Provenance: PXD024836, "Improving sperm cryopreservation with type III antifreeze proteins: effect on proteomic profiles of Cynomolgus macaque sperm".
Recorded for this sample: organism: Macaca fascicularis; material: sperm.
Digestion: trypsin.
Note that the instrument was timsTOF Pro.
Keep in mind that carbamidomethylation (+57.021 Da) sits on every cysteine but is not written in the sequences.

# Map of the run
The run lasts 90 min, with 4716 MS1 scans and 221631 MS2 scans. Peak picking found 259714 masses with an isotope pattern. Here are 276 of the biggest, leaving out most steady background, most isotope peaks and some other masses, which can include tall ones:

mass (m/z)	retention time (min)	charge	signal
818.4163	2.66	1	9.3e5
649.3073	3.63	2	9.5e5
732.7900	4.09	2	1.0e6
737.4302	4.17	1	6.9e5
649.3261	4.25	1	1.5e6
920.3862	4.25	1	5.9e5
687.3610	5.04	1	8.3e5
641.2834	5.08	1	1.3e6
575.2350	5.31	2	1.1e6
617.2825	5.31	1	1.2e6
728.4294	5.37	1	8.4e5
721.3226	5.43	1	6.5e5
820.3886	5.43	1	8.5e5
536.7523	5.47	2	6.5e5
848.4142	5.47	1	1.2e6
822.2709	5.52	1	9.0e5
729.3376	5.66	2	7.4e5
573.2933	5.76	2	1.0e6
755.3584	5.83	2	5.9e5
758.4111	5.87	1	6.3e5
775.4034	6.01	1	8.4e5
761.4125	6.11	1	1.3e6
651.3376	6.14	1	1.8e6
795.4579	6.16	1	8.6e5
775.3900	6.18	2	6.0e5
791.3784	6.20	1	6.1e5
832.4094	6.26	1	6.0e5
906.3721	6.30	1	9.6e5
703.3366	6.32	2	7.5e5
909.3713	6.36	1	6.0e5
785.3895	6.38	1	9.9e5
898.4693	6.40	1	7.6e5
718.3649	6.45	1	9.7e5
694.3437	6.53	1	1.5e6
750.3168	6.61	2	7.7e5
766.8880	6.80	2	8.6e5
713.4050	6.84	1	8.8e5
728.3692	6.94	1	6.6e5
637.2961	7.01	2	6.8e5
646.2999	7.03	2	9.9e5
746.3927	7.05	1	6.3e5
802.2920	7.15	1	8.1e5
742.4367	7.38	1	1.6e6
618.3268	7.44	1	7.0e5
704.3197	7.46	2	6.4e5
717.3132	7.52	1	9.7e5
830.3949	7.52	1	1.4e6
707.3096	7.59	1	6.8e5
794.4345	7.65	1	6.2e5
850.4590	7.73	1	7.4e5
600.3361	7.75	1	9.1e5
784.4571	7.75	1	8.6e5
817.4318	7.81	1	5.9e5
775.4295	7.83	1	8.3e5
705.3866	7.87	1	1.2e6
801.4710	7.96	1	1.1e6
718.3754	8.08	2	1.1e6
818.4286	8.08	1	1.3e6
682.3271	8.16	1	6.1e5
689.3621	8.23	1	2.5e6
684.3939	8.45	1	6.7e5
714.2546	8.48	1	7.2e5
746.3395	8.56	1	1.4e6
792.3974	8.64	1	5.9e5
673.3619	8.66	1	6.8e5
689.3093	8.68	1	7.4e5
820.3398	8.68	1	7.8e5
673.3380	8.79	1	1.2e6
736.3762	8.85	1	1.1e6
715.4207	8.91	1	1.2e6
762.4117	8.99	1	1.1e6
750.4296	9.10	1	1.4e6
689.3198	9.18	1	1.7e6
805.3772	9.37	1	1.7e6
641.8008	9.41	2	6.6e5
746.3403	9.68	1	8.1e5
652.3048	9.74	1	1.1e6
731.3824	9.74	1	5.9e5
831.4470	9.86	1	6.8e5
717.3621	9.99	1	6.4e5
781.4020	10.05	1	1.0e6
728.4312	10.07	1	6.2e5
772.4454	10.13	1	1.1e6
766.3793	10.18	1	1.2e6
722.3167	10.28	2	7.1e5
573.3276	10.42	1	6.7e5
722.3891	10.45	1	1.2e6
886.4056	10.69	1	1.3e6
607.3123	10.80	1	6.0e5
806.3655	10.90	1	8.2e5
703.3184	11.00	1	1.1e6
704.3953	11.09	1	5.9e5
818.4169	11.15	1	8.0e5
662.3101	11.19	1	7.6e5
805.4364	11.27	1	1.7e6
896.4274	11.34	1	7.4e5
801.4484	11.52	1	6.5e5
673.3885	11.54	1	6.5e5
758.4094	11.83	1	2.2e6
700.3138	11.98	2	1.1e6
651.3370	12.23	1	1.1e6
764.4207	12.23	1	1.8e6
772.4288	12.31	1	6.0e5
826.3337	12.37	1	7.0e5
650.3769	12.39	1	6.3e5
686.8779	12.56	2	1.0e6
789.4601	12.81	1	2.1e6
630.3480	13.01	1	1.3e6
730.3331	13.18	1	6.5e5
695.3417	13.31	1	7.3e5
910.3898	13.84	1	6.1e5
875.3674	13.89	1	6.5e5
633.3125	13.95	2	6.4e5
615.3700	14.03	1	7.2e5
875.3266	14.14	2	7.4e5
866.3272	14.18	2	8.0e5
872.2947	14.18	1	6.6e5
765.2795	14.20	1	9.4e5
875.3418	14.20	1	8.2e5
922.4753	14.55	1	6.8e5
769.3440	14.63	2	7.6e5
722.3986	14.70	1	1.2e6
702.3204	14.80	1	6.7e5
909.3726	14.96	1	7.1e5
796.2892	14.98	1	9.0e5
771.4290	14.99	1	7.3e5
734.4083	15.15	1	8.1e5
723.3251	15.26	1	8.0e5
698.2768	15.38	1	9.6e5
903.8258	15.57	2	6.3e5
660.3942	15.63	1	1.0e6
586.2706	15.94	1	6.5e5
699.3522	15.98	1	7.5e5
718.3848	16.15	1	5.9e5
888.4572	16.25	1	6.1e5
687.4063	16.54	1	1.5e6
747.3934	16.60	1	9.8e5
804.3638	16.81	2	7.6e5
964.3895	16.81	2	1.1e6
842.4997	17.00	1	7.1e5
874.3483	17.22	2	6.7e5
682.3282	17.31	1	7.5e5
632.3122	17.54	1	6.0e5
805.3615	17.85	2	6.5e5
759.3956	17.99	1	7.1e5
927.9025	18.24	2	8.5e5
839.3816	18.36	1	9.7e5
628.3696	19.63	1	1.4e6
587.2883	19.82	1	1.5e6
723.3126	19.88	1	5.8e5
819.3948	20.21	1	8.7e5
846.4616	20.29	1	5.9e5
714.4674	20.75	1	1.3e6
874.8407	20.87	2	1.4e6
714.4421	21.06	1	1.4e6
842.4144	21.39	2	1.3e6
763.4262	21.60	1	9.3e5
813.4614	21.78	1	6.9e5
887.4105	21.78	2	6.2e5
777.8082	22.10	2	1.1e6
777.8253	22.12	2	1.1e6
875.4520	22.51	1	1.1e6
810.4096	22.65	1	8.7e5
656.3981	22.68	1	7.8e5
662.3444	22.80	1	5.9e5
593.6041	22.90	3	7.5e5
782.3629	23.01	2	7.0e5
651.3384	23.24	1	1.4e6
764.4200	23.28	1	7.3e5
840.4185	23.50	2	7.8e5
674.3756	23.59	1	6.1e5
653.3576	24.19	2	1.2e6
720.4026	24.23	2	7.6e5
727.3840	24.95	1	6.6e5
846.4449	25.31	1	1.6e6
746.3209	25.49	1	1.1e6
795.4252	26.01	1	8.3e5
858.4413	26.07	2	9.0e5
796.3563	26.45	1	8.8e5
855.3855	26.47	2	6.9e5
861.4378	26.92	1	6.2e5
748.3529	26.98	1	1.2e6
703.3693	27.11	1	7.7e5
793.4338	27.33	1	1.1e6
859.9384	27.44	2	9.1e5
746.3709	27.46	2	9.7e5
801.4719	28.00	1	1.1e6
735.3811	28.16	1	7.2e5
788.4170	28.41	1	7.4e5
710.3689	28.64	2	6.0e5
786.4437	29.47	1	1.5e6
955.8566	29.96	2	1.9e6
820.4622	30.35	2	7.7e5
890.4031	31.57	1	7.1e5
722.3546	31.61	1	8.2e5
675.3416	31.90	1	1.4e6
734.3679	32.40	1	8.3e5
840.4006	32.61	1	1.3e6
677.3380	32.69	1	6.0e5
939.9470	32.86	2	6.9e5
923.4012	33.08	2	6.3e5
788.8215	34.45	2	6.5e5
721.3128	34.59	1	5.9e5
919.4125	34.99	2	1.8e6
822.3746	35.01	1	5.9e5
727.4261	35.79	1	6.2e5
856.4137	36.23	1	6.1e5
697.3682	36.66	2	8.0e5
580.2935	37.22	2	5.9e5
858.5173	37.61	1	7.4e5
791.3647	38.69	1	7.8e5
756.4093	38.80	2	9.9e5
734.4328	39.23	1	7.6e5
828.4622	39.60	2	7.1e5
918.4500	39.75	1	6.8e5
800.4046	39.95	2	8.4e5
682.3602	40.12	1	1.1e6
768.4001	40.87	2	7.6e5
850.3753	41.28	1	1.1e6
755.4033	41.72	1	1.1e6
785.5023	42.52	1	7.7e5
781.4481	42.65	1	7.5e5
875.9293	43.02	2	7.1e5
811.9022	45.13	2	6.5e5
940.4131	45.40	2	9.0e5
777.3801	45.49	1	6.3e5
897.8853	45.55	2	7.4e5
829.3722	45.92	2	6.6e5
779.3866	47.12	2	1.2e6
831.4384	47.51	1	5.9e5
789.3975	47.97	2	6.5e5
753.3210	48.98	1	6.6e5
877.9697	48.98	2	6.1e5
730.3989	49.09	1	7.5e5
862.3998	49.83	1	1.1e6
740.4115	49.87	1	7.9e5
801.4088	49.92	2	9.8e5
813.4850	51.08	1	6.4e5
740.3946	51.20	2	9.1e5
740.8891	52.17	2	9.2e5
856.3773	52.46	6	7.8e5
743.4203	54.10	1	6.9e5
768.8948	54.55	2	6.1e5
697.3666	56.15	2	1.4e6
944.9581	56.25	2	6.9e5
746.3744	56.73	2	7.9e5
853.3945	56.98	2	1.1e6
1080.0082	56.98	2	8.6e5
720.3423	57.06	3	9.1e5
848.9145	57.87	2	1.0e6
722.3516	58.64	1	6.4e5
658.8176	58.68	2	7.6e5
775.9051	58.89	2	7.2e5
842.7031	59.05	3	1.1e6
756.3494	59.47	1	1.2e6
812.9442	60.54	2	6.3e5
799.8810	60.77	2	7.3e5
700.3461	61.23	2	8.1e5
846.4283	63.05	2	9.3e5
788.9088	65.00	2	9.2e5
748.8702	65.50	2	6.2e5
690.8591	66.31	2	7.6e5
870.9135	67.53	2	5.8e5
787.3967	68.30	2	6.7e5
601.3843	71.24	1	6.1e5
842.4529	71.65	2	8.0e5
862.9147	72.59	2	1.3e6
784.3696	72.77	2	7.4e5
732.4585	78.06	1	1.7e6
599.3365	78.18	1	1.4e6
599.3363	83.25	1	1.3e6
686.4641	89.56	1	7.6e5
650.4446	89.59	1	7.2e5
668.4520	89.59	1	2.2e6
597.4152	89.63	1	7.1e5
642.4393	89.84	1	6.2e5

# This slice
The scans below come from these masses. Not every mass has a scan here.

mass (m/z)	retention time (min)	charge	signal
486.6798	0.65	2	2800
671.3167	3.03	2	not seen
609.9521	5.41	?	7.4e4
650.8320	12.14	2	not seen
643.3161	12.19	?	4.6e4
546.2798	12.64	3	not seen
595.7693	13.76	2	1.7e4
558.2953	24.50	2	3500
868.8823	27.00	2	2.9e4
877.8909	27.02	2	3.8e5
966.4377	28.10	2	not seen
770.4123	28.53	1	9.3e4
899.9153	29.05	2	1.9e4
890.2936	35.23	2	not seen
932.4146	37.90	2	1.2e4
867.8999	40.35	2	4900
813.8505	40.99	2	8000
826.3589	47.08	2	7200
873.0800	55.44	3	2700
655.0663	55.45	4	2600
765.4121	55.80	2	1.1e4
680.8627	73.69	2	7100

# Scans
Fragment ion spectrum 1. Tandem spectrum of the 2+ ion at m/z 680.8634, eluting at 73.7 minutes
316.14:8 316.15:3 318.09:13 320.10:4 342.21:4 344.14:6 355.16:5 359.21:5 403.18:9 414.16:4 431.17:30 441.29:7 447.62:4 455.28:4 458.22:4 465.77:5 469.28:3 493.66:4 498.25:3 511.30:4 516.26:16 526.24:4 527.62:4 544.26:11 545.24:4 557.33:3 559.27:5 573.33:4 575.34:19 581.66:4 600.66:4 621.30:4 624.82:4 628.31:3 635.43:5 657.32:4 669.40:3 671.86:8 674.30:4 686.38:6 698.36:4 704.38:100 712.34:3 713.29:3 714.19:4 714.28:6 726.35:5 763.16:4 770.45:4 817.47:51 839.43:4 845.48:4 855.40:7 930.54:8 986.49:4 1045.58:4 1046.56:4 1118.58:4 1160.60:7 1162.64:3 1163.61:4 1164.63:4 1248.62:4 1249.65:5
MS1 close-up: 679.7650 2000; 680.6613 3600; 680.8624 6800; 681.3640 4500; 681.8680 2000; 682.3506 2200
Call: LSDDLLESLLSR (high)
Peak annotations: y5 at 575.34, y6 at 704.38, y7 at 817.47, y8 at 930.54, y8(2+) at 465.77, y9 at 1045.58, y10 at 1160.60, b3 at 316.14, b4 at 431.17, b5 at 544.26, b9 at 986.49, y5-H2O at 557.33, y6-H2O at 686.38, b5-H2O at 526.24, b8-H2O at 855.40, a4 at 403.18, a5 at 516.26, precursor-H2O(2+) at 671.86, internal-SDD at 318.09, internal-DDL at 344.14

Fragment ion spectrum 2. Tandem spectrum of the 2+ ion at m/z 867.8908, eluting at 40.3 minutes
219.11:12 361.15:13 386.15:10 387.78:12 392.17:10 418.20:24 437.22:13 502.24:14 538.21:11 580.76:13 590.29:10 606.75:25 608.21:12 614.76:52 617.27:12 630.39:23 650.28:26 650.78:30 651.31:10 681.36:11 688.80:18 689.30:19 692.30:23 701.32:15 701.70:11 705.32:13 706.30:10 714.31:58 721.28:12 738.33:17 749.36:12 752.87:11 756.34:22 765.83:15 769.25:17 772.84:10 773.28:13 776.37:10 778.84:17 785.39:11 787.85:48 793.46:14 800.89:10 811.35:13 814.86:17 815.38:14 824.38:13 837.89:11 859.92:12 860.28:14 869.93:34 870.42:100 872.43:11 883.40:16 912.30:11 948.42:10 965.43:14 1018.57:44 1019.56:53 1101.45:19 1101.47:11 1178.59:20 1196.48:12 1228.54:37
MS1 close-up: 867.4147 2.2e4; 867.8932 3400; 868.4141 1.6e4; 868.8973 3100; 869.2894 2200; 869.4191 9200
Call: TPHCFLTDQGAAQFAA (low)
Peak annotations: b6 at 756.34, b11 at 1228.54, b11(2+) at 614.76, b12(2+) at 650.28, b13(2+) at 714.31, b14(2+) at 787.85, y4-H2O at 418.20, b6-H2O at 738.33, b13-H2O(2+) at 705.32, b14-H2O(2+) at 778.84, b15-NH3(2+) at 814.86, b12(2+) iso1 at 650.78

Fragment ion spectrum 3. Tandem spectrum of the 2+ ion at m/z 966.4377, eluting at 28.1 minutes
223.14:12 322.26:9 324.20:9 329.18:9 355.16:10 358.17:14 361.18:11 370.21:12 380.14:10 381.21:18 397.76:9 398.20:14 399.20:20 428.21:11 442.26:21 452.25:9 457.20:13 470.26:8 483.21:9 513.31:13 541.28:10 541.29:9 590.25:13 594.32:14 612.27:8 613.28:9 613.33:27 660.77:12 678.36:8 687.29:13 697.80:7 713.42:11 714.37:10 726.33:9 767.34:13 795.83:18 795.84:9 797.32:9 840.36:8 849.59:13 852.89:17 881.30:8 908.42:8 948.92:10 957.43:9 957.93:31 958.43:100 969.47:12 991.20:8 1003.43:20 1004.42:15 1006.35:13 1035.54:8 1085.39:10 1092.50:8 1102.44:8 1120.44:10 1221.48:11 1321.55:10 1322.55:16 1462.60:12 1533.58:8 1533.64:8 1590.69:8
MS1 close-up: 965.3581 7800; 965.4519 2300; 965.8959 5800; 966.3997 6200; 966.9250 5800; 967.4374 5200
Call: EVLGAAATTDYNNNHEGR (high)
Peak annotations: y3 at 361.18, y5 at 612.27, y6 at 726.33, y7 at 840.36, y8 at 1003.43, y11(2+) at 660.77, y13 at 1462.60, y14 at 1533.64, y14(2+) at 767.34, y15 at 1590.69, y15(2+) at 795.84, b5 at 470.26, b6 at 541.29, b11 at 1092.50, y12-H2O(2+) at 687.29, b3-H2O at 324.20, b4-H2O at 381.21, b5-H2O at 452.25, b7-H2O at 594.32, a5 at 442.26, precursor-H2O(2+) at 957.43, precursor-NH3(2+) at 957.93

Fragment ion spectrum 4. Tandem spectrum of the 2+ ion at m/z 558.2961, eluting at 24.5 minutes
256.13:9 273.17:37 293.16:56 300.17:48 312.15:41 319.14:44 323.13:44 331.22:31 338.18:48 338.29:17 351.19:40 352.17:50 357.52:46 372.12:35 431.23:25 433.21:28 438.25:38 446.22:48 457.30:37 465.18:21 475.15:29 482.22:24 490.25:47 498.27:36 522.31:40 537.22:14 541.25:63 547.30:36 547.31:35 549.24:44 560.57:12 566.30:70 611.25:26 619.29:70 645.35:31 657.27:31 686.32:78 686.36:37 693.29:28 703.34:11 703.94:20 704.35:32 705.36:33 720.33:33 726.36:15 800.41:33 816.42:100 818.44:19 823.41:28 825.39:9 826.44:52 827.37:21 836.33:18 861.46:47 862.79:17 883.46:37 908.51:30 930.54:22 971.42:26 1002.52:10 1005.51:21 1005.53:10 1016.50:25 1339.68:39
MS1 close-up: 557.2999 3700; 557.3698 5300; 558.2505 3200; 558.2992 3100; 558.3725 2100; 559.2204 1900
Call: LWIHEVYR (fairly high)
Peak annotations: y2 at 338.18, y4 at 566.30, y5 at 703.34, y5(2+) at 352.17, y6 at 816.42, y7 at 1002.52, b2 at 300.17, y5-NH3 at 686.32

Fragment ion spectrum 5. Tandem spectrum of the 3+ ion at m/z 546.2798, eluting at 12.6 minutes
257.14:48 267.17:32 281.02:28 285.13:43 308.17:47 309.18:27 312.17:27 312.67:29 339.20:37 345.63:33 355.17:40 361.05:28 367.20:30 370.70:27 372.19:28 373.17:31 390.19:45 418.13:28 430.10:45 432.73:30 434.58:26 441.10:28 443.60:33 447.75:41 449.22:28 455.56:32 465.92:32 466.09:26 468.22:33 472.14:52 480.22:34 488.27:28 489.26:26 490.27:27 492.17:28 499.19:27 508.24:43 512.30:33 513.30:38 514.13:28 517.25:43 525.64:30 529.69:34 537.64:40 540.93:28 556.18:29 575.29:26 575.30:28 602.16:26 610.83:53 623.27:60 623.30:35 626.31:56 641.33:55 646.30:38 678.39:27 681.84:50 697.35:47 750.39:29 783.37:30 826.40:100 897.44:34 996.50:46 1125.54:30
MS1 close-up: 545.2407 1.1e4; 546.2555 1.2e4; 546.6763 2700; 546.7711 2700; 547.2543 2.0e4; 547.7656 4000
Call: HFVKEVAEAHVDQK (high)
Peak annotations: y3 at 390.19, y4 at 489.26, y5 at 626.31, y6 at 697.35, y7 at 826.40, y8 at 897.44, y8(2+) at 449.22, y9 at 996.50, y10 at 1125.54, y13(2+) at 750.39, b2 at 285.13, b4 at 512.30, b5 at 641.33, b6(2+) at 370.70, b12(2+) at 681.84, y3-H2O at 372.19, y3-NH3 at 373.17, b5-H2O(2+) at 312.17, a2 at 257.14, internal-AHV at 308.17, internal-HVDQ at 480.22

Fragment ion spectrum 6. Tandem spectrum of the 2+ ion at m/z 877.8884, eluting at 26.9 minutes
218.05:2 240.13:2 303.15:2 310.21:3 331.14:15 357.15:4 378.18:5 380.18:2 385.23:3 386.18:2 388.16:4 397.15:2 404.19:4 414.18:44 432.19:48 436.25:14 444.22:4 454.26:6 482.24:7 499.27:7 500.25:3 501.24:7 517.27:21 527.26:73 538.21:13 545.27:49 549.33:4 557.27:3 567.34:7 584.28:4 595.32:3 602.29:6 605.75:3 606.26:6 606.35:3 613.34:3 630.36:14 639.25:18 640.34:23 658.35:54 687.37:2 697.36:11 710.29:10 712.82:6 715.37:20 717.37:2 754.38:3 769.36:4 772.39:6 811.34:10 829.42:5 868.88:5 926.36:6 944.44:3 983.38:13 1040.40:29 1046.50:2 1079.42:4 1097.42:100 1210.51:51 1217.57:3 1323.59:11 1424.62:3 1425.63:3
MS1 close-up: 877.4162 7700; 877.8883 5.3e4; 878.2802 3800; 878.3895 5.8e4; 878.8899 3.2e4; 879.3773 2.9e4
Call: GCITIIGGGDTATCCAK (high)
Peak annotations: y3 at 378.18, y4 at 538.21, y5 at 639.25, y6 at 710.29, y7 at 811.34, y8 at 926.36, y9 at 983.38, y10 at 1040.40, y11 at 1097.42, y12 at 1210.51, y12(2+) at 605.75, y13 at 1323.59, y14 at 1424.62, y14(2+) at 712.82, y15(2+) at 769.36, b3 at 331.14, b4 at 432.19, b5 at 545.27, b6 at 658.35, b7 at 715.37, b8 at 772.39, b9 at 829.42, b10 at 944.44, b13 at 1217.57, y11-H2O at 1079.42, b4-H2O at 414.18, b5-H2O at 527.26, b6-H2O at 640.34, b7-H2O at 697.36, b8-H2O at 754.38, a3 at 303.15, a4 at 404.19, a5 at 517.27, a6 at 630.36, precursor-H2O(2+) at 868.88, y14 iso1 at 1425.63

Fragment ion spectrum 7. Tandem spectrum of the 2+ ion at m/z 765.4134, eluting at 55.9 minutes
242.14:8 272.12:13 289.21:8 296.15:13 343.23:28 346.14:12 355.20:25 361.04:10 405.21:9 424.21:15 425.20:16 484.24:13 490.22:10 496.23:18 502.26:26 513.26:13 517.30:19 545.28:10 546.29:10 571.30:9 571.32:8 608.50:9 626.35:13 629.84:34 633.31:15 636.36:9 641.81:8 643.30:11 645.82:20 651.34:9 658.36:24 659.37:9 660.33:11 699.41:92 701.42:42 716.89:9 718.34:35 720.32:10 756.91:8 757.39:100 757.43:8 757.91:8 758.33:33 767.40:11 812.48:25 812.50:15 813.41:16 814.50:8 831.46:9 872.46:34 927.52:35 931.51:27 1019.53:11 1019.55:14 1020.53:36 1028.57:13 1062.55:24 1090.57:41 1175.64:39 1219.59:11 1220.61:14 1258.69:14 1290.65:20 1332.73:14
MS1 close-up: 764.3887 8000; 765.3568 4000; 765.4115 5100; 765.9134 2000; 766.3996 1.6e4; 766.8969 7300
Call: PTGVFTDIPISNIR (fairly high)
Peak annotations: y6 at 699.41, y7 at 812.50, y8 at 927.52, y9 at 1028.57, y10 at 1175.64, y13(2+) at 716.89, b4 at 355.20, b5 at 502.26, b7 at 718.34, b8-H2O at 813.41

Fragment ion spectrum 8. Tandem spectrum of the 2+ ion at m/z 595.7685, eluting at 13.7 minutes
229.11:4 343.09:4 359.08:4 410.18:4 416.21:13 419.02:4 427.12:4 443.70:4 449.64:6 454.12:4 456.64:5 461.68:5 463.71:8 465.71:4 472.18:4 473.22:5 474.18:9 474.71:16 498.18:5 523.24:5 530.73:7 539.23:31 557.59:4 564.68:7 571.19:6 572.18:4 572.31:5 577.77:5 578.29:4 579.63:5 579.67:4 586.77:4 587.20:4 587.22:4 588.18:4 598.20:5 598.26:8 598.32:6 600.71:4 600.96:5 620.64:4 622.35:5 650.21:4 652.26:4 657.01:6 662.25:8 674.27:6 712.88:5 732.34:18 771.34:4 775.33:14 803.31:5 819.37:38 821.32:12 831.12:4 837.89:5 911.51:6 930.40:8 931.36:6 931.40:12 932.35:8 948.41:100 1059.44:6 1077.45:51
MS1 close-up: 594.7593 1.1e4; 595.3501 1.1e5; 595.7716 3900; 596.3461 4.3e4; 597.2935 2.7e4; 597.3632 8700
Call: IEESCRPGDK (high)
Peak annotations: y4 at 416.21, y5 at 572.31, y6 at 732.34, y7 at 819.37, y8 at 948.41, y8(2+) at 474.71, y9 at 1077.45, y9(2+) at 539.23, b6 at 775.33, y8-H2O at 930.40, y8-H2O(2+) at 465.71, y9-H2O at 1059.44, precursor-H2O(2+) at 586.77

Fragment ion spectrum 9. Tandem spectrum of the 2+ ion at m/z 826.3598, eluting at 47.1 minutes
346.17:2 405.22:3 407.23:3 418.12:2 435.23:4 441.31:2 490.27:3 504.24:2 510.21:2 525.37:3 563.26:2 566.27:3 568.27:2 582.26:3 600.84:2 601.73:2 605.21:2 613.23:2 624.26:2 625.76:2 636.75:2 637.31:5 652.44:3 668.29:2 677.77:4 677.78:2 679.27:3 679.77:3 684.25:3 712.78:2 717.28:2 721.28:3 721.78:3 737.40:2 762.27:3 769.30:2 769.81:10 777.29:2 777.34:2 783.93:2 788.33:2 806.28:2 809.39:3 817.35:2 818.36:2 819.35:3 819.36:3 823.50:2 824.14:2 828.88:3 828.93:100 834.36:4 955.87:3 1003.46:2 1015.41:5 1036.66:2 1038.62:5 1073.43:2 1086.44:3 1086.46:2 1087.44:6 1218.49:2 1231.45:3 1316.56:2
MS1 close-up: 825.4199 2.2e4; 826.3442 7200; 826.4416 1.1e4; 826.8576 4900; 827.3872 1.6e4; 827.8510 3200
Call: LPSHMACCLCQFK (high)
Peak annotations: y4 at 582.26, y7 at 1015.41, y8 at 1086.46, y10(2+) at 677.78, y11(2+) at 721.28, y12(2+) at 769.81, b4 at 435.23, b5 at 566.27, b6 at 637.31, b11(2+) at 679.77, y3-NH3 at 405.22, y11-NH3(2+) at 712.78, a4 at 407.23, precursor-H2O(2+) at 817.35, y11(2+) iso1 at 721.78

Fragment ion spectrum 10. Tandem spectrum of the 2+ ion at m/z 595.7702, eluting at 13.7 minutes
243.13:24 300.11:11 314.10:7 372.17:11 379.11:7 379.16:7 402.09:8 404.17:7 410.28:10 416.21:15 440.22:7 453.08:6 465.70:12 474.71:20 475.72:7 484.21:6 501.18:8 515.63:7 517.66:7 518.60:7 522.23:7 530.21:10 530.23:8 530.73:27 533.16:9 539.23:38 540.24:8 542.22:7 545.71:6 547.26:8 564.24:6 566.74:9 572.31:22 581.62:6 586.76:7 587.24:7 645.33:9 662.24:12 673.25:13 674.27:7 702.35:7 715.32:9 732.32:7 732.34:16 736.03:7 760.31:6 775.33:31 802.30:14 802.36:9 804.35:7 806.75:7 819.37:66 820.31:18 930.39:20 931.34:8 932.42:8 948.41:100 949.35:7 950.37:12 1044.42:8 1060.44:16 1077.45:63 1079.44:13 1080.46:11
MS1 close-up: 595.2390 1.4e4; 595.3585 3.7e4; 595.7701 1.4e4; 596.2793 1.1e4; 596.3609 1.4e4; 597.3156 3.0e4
Same precursor as scan 8 and at about the same time. The peaks in common include scan 8's y4, y5, y6, y7, y8, y8(2+), y9 and y9(2+).
Call: IEESCRPGDK (high)
Peak annotations: y4 at 416.21, y5 at 572.31, y6 at 732.34, y7 at 819.37, y8 at 948.41, y8(2+) at 474.71, y9 at 1077.45, y9(2+) at 539.23, b2 at 243.13, b3 at 372.17, b6 at 775.33, b9 at 1044.42, y6-NH3 at 715.32, y7-NH3 at 802.36, y8-H2O at 930.39, y8-H2O(2+) at 465.70, y9-NH3 at 1060.44, y9-H2O(2+) at 530.23, y9-NH3(2+) at 530.73, precursor-H2O(2+) at 586.76, internal-SCR at 404.17

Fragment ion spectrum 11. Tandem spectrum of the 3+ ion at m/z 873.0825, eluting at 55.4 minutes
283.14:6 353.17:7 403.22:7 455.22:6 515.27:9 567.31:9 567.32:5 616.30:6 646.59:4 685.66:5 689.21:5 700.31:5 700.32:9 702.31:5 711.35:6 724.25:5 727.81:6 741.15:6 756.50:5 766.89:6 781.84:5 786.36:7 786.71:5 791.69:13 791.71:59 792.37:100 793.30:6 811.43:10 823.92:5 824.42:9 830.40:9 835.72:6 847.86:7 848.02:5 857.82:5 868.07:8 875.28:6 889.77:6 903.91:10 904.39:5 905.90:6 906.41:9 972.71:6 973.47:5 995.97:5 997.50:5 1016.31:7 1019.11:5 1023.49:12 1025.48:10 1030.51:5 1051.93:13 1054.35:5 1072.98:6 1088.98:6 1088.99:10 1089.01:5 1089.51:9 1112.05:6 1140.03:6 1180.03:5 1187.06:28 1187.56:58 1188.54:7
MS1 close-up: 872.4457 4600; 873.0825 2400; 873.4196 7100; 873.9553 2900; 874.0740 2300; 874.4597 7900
Call: LMPVEQLLMYQQHTSHYDLDR (fairly high)
Peak annotations: y3 at 403.22, y11(2+) at 700.32, y12(2+) at 781.84, y14(2+) at 903.91, y17(2+) at 1089.01, y19(2+) at 1187.06, y19(3+) at 791.71, b7 at 811.43, y17(2+) iso1 at 1089.51, y19(2+) iso1 at 1187.56

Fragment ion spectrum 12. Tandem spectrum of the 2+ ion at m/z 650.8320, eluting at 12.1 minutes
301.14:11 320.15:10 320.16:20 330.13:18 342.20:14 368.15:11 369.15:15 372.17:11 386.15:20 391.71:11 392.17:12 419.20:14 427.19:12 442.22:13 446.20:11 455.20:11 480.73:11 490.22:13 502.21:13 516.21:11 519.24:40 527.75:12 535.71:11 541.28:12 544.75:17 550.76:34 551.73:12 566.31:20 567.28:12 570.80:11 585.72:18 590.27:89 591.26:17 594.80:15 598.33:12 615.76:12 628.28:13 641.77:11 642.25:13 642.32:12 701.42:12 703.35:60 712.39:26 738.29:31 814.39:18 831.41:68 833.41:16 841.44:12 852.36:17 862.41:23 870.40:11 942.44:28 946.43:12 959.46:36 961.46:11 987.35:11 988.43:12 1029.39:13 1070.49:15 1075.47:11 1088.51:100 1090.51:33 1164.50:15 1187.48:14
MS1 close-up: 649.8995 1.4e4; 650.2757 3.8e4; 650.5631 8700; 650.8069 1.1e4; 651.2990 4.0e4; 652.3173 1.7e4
Call: LVEQQLAEENK (high)
Peak annotations: y4 at 519.24, y5 at 590.27, y6 at 703.35, y7 at 831.41, y8 at 959.46, y9 at 1088.51, y9(2+) at 544.75, b3 at 342.20, b5 at 598.33, y4-NH3 at 502.21, y7-NH3 at 814.39, y8-NH3 at 942.44, y9-H2O at 1070.49, precursor-NH3(2+) at 642.32, internal-AEE at 330.13, internal-QLAE at 442.22

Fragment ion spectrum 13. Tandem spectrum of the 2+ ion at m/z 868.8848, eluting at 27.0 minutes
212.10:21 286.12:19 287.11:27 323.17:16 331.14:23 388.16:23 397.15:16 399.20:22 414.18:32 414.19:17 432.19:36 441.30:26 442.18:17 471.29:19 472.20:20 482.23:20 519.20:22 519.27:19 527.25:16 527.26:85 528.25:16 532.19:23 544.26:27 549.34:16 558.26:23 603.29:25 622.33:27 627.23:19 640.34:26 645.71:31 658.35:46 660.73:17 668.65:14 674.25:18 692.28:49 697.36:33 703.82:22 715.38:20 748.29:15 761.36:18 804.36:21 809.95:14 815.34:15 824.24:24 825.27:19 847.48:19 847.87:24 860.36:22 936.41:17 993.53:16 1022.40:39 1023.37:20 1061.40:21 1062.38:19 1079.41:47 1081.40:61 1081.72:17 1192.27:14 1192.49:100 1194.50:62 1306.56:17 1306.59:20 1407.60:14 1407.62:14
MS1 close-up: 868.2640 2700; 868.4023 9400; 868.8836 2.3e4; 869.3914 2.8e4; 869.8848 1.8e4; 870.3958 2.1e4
Call: none found

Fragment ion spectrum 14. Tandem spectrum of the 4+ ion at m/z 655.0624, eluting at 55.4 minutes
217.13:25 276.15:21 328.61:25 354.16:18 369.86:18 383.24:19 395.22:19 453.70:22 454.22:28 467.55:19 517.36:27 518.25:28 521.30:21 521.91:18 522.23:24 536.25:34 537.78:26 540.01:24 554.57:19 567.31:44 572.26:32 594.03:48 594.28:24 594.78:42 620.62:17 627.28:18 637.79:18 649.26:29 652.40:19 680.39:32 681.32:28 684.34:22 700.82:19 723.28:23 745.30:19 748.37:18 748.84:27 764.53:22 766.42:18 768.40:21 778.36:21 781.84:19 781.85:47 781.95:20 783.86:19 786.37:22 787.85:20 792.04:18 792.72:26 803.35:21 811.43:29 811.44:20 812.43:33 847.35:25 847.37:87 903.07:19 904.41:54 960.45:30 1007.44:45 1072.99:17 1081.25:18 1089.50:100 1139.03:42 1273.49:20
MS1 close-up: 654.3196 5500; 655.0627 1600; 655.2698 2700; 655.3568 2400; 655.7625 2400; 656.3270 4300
Call: LMPVEQLLMYQQHTSHYDLDR (fairly high)
Peak annotations: y5 at 681.32, y9(2+) at 572.26, y12(2+) at 781.85, y13(2+) at 847.37, y15(2+) at 960.45, y19(4+) at 594.03, b7 at 811.43, y10-H2O(2+) at 627.28, a2 at 217.13, y19(4+) iso1 at 594.28

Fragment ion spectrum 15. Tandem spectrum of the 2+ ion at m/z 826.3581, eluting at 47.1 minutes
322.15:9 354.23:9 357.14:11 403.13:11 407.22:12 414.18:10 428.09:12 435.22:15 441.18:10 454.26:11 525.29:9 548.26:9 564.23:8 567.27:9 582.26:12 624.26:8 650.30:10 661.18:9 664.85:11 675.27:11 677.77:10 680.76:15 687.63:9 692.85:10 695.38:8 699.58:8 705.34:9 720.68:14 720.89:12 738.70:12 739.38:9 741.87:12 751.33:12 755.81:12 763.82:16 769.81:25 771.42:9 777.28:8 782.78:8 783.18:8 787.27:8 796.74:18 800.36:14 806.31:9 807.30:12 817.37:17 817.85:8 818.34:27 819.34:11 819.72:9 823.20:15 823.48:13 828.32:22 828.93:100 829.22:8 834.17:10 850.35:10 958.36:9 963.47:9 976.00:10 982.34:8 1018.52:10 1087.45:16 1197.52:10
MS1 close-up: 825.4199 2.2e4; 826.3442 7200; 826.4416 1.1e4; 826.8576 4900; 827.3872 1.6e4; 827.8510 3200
Same precursor as scan 9 and at about the same time. The peaks in common include that scan's y4, y10(2+) and y12(2+).
Call: LPSHMACCLCQFK (low)
Peak annotations: y4 at 582.26, y10(2+) at 677.77, y12(2+) at 769.81, b5-H2O at 548.26, precursor-H2O(2+) at 817.37, precursor-NH3(2+) at 817.85

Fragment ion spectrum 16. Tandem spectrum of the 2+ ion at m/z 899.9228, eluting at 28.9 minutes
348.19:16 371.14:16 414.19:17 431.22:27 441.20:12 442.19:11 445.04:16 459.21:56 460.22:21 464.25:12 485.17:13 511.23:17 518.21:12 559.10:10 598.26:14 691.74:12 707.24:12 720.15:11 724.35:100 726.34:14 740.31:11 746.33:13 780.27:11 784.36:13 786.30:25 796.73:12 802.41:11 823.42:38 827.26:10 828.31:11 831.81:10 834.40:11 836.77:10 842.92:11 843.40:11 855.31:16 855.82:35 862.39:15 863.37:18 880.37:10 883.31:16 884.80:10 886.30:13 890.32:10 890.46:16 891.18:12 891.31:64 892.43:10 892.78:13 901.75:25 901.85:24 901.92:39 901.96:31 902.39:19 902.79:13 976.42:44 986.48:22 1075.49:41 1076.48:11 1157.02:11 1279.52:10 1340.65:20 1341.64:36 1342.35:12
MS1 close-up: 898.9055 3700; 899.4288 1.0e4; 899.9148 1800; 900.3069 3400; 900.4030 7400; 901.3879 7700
Call: NVSGTPEQYVPYSTTR (fairly high)
Peak annotations: y4 at 464.25, y6 at 724.35, y7 at 823.42, y8 at 986.48, y11 at 1340.65, y15(2+) at 842.92, b5 at 459.21, b9 at 976.42, b10 at 1075.49, y14-H2O(2+) at 784.36, y15-NH3(2+) at 834.40, b5-H2O at 441.20, b5-NH3 at 442.19

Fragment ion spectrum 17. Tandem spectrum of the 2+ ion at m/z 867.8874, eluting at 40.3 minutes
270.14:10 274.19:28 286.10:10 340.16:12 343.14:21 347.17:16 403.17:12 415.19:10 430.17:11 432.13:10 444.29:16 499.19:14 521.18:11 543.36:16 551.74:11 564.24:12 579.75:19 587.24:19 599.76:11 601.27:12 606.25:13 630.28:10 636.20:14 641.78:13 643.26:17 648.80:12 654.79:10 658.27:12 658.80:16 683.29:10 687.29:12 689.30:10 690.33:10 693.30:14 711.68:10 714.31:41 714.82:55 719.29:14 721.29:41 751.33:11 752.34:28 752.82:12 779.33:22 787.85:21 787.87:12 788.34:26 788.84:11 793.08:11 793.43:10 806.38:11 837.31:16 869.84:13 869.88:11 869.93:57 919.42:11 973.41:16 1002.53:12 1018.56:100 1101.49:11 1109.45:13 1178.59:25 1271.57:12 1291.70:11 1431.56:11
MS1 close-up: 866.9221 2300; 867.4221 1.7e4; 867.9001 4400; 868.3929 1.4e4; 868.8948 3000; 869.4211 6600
Call: TPHCFLTDQGAAQFAA (low)
Peak annotations: b5 at 643.26, b13(2+) at 714.31, b14(2+) at 787.85, b12-NH3(2+) at 641.78, b14-NH3(2+) at 779.33, b13(2+) iso1 at 714.82

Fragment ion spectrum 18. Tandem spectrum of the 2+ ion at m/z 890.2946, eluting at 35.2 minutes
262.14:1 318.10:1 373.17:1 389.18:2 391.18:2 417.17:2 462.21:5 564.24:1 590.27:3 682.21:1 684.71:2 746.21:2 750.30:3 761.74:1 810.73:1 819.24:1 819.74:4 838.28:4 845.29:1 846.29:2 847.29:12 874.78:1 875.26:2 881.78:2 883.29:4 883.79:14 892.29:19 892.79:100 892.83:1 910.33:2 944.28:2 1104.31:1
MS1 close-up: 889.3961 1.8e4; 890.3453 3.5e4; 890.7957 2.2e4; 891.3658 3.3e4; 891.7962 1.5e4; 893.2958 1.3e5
Call: none found

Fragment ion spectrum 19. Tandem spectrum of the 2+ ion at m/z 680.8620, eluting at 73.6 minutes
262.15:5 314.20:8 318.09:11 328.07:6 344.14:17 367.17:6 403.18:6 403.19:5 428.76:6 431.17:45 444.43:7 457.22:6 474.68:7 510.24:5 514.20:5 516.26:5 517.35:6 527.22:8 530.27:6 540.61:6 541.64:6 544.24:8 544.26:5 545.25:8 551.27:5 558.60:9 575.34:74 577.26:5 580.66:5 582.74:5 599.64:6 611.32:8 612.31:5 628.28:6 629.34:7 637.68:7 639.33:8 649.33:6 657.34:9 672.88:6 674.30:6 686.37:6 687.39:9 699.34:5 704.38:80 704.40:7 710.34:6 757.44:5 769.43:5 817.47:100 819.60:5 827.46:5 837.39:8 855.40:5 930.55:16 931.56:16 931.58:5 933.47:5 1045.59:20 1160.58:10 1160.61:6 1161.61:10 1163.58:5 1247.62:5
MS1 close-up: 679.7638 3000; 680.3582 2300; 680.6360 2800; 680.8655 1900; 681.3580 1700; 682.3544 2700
Same precursor as scan 1 and at about the same time. Recurring here: that scan's b4, b5, y7, y8, y9 and y10.
Call: LSDDLLESLLSR (high)
Peak annotations: y2 at 262.15, y6 at 704.40, y7 at 817.47, y8 at 930.55, y9 at 1045.59, y10 at 1160.61, b4 at 431.17, b5 at 544.26, b6 at 657.34, y6-H2O at 686.37, b6-H2O at 639.33, b8-H2O at 855.40, a4 at 403.18, a5 at 516.26, internal-SDD at 318.09, y8 iso1 at 931.56

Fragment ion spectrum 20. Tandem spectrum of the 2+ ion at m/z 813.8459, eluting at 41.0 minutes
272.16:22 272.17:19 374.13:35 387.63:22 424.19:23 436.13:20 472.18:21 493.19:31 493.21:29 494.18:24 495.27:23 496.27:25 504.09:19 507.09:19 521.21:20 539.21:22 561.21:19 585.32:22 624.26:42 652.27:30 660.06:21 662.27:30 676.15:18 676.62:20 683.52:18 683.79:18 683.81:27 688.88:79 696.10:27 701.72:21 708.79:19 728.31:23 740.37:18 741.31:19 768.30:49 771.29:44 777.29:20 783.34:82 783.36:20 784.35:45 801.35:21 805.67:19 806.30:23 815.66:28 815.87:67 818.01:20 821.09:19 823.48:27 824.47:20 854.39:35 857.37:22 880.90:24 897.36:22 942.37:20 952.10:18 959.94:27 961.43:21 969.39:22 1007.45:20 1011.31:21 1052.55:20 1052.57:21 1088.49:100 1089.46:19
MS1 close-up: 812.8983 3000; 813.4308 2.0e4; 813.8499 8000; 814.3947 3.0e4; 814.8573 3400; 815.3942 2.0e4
Call: FDEFFSAGCAPGS(-h2o)PR (very low)
Peak annotations: y2 at 272.17, y5 at 495.27, y8 at 783.36, y9 at 854.39, y11 at 1088.49, b4 at 539.21, b3-H2O at 374.13, b4-H2O at 521.21

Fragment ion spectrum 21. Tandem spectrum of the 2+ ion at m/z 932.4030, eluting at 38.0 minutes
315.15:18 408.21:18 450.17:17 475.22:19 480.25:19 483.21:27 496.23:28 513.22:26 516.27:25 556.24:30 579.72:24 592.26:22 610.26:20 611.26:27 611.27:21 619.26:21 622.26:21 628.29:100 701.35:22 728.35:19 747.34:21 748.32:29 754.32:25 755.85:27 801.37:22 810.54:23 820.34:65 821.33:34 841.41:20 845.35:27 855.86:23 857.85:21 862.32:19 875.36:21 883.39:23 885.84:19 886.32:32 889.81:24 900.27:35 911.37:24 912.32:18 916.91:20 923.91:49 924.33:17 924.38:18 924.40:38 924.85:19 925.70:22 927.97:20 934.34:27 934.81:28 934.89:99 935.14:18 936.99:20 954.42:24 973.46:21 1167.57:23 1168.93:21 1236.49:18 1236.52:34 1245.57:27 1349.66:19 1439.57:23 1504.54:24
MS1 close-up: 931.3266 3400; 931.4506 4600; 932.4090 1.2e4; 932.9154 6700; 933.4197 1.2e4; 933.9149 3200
Call: PQSLSDPNNYHEFCR (low)
Peak annotations: y4 at 611.26, y5 at 748.32, y6 at 911.37, y7(2+) at 513.22, y9 at 1236.52, b6 at 628.29, b14(2+) at 845.35, y14-NH3(2+) at 875.36, b5-NH3 at 496.23, b6-NH3 at 611.27, precursor-NH3(2+) at 923.91

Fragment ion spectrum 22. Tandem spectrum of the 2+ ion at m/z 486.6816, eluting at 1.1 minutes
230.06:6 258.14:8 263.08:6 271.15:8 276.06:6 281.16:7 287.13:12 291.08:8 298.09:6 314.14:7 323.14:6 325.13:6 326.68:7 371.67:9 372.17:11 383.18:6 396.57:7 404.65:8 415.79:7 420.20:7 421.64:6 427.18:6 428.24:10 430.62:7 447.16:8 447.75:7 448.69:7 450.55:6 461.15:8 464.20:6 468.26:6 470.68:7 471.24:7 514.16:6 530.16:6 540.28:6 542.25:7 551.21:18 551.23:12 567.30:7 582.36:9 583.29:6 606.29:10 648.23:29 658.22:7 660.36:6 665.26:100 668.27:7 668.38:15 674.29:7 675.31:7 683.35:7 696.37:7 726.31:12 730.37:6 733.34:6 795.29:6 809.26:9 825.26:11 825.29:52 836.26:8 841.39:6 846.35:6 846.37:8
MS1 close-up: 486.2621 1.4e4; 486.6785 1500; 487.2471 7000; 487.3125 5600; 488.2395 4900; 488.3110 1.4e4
Call: FCNSCER (high)
Peak annotations: y3 at 464.20, y4 at 551.23, y5 at 665.26, y6 at 825.29, y2-NH3 at 287.13, y5-NH3 at 648.23, y6-NH3(2+) at 404.65

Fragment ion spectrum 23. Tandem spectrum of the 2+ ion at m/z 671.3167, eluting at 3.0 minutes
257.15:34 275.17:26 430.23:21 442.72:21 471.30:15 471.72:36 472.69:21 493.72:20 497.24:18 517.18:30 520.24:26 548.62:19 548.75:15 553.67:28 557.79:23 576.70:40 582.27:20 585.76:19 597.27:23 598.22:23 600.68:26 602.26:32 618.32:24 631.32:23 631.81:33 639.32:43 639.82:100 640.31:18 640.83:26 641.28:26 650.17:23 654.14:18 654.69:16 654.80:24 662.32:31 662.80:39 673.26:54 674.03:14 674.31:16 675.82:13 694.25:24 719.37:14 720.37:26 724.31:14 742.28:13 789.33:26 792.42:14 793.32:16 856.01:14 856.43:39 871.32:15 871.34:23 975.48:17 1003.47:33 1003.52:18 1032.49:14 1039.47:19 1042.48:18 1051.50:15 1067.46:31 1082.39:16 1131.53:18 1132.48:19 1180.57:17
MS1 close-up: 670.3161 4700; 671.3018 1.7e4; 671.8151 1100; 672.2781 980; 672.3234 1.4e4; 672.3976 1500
Call: YQGHHTM(ox)PVQK (high)
Peak annotations: y2 at 275.17, y5 at 618.32, y6 at 719.37, y7 at 856.43, y8(2+) at 497.24, b6 at 724.31, b7 at 871.34, b9 at 1067.46, y7-CH4SO at 792.42, y8-H2O at 975.48, y9-H2O at 1032.49, b10-CH4SO at 1131.53, a9 at 1039.47, precursor-CH4SO(2+) at 639.32, precursor-H2O(2+) at 662.32, precursor-NH3(2+) at 662.80

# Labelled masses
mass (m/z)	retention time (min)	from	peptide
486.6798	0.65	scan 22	FCNSCER
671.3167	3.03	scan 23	YQGHHTM(ox)PVQK
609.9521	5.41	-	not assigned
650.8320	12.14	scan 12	LVEQQLAEENK
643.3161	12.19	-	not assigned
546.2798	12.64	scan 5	HFVKEVAEAHVDQK
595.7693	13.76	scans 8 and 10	IEESCRPGDK
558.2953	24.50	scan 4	LWIHEVYR
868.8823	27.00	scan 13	not assigned
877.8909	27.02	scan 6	GCITIIGGGDTATCCAK
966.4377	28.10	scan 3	EVLGAAATTDYNNNHEGR
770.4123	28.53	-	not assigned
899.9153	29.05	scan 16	NVSGTPEQYVPYSTTR
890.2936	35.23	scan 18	not assigned
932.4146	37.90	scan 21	PQSLSDPNNYHEFCR (uncertain)
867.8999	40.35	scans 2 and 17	TPHCFLTDQGAAQFAA (uncertain)
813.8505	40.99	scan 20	FDEFFSAGCAPGS(-h2o)PR (only a guess)
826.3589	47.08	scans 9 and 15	LPSHMACCLCQFK
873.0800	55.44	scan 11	LMPVEQLLMYQQHTSHYDLDR
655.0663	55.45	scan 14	LMPVEQLLMYQQHTSHYDLDR
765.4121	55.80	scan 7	PTGVFTDIPISNIR
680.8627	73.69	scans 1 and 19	LSDDLLESLLSR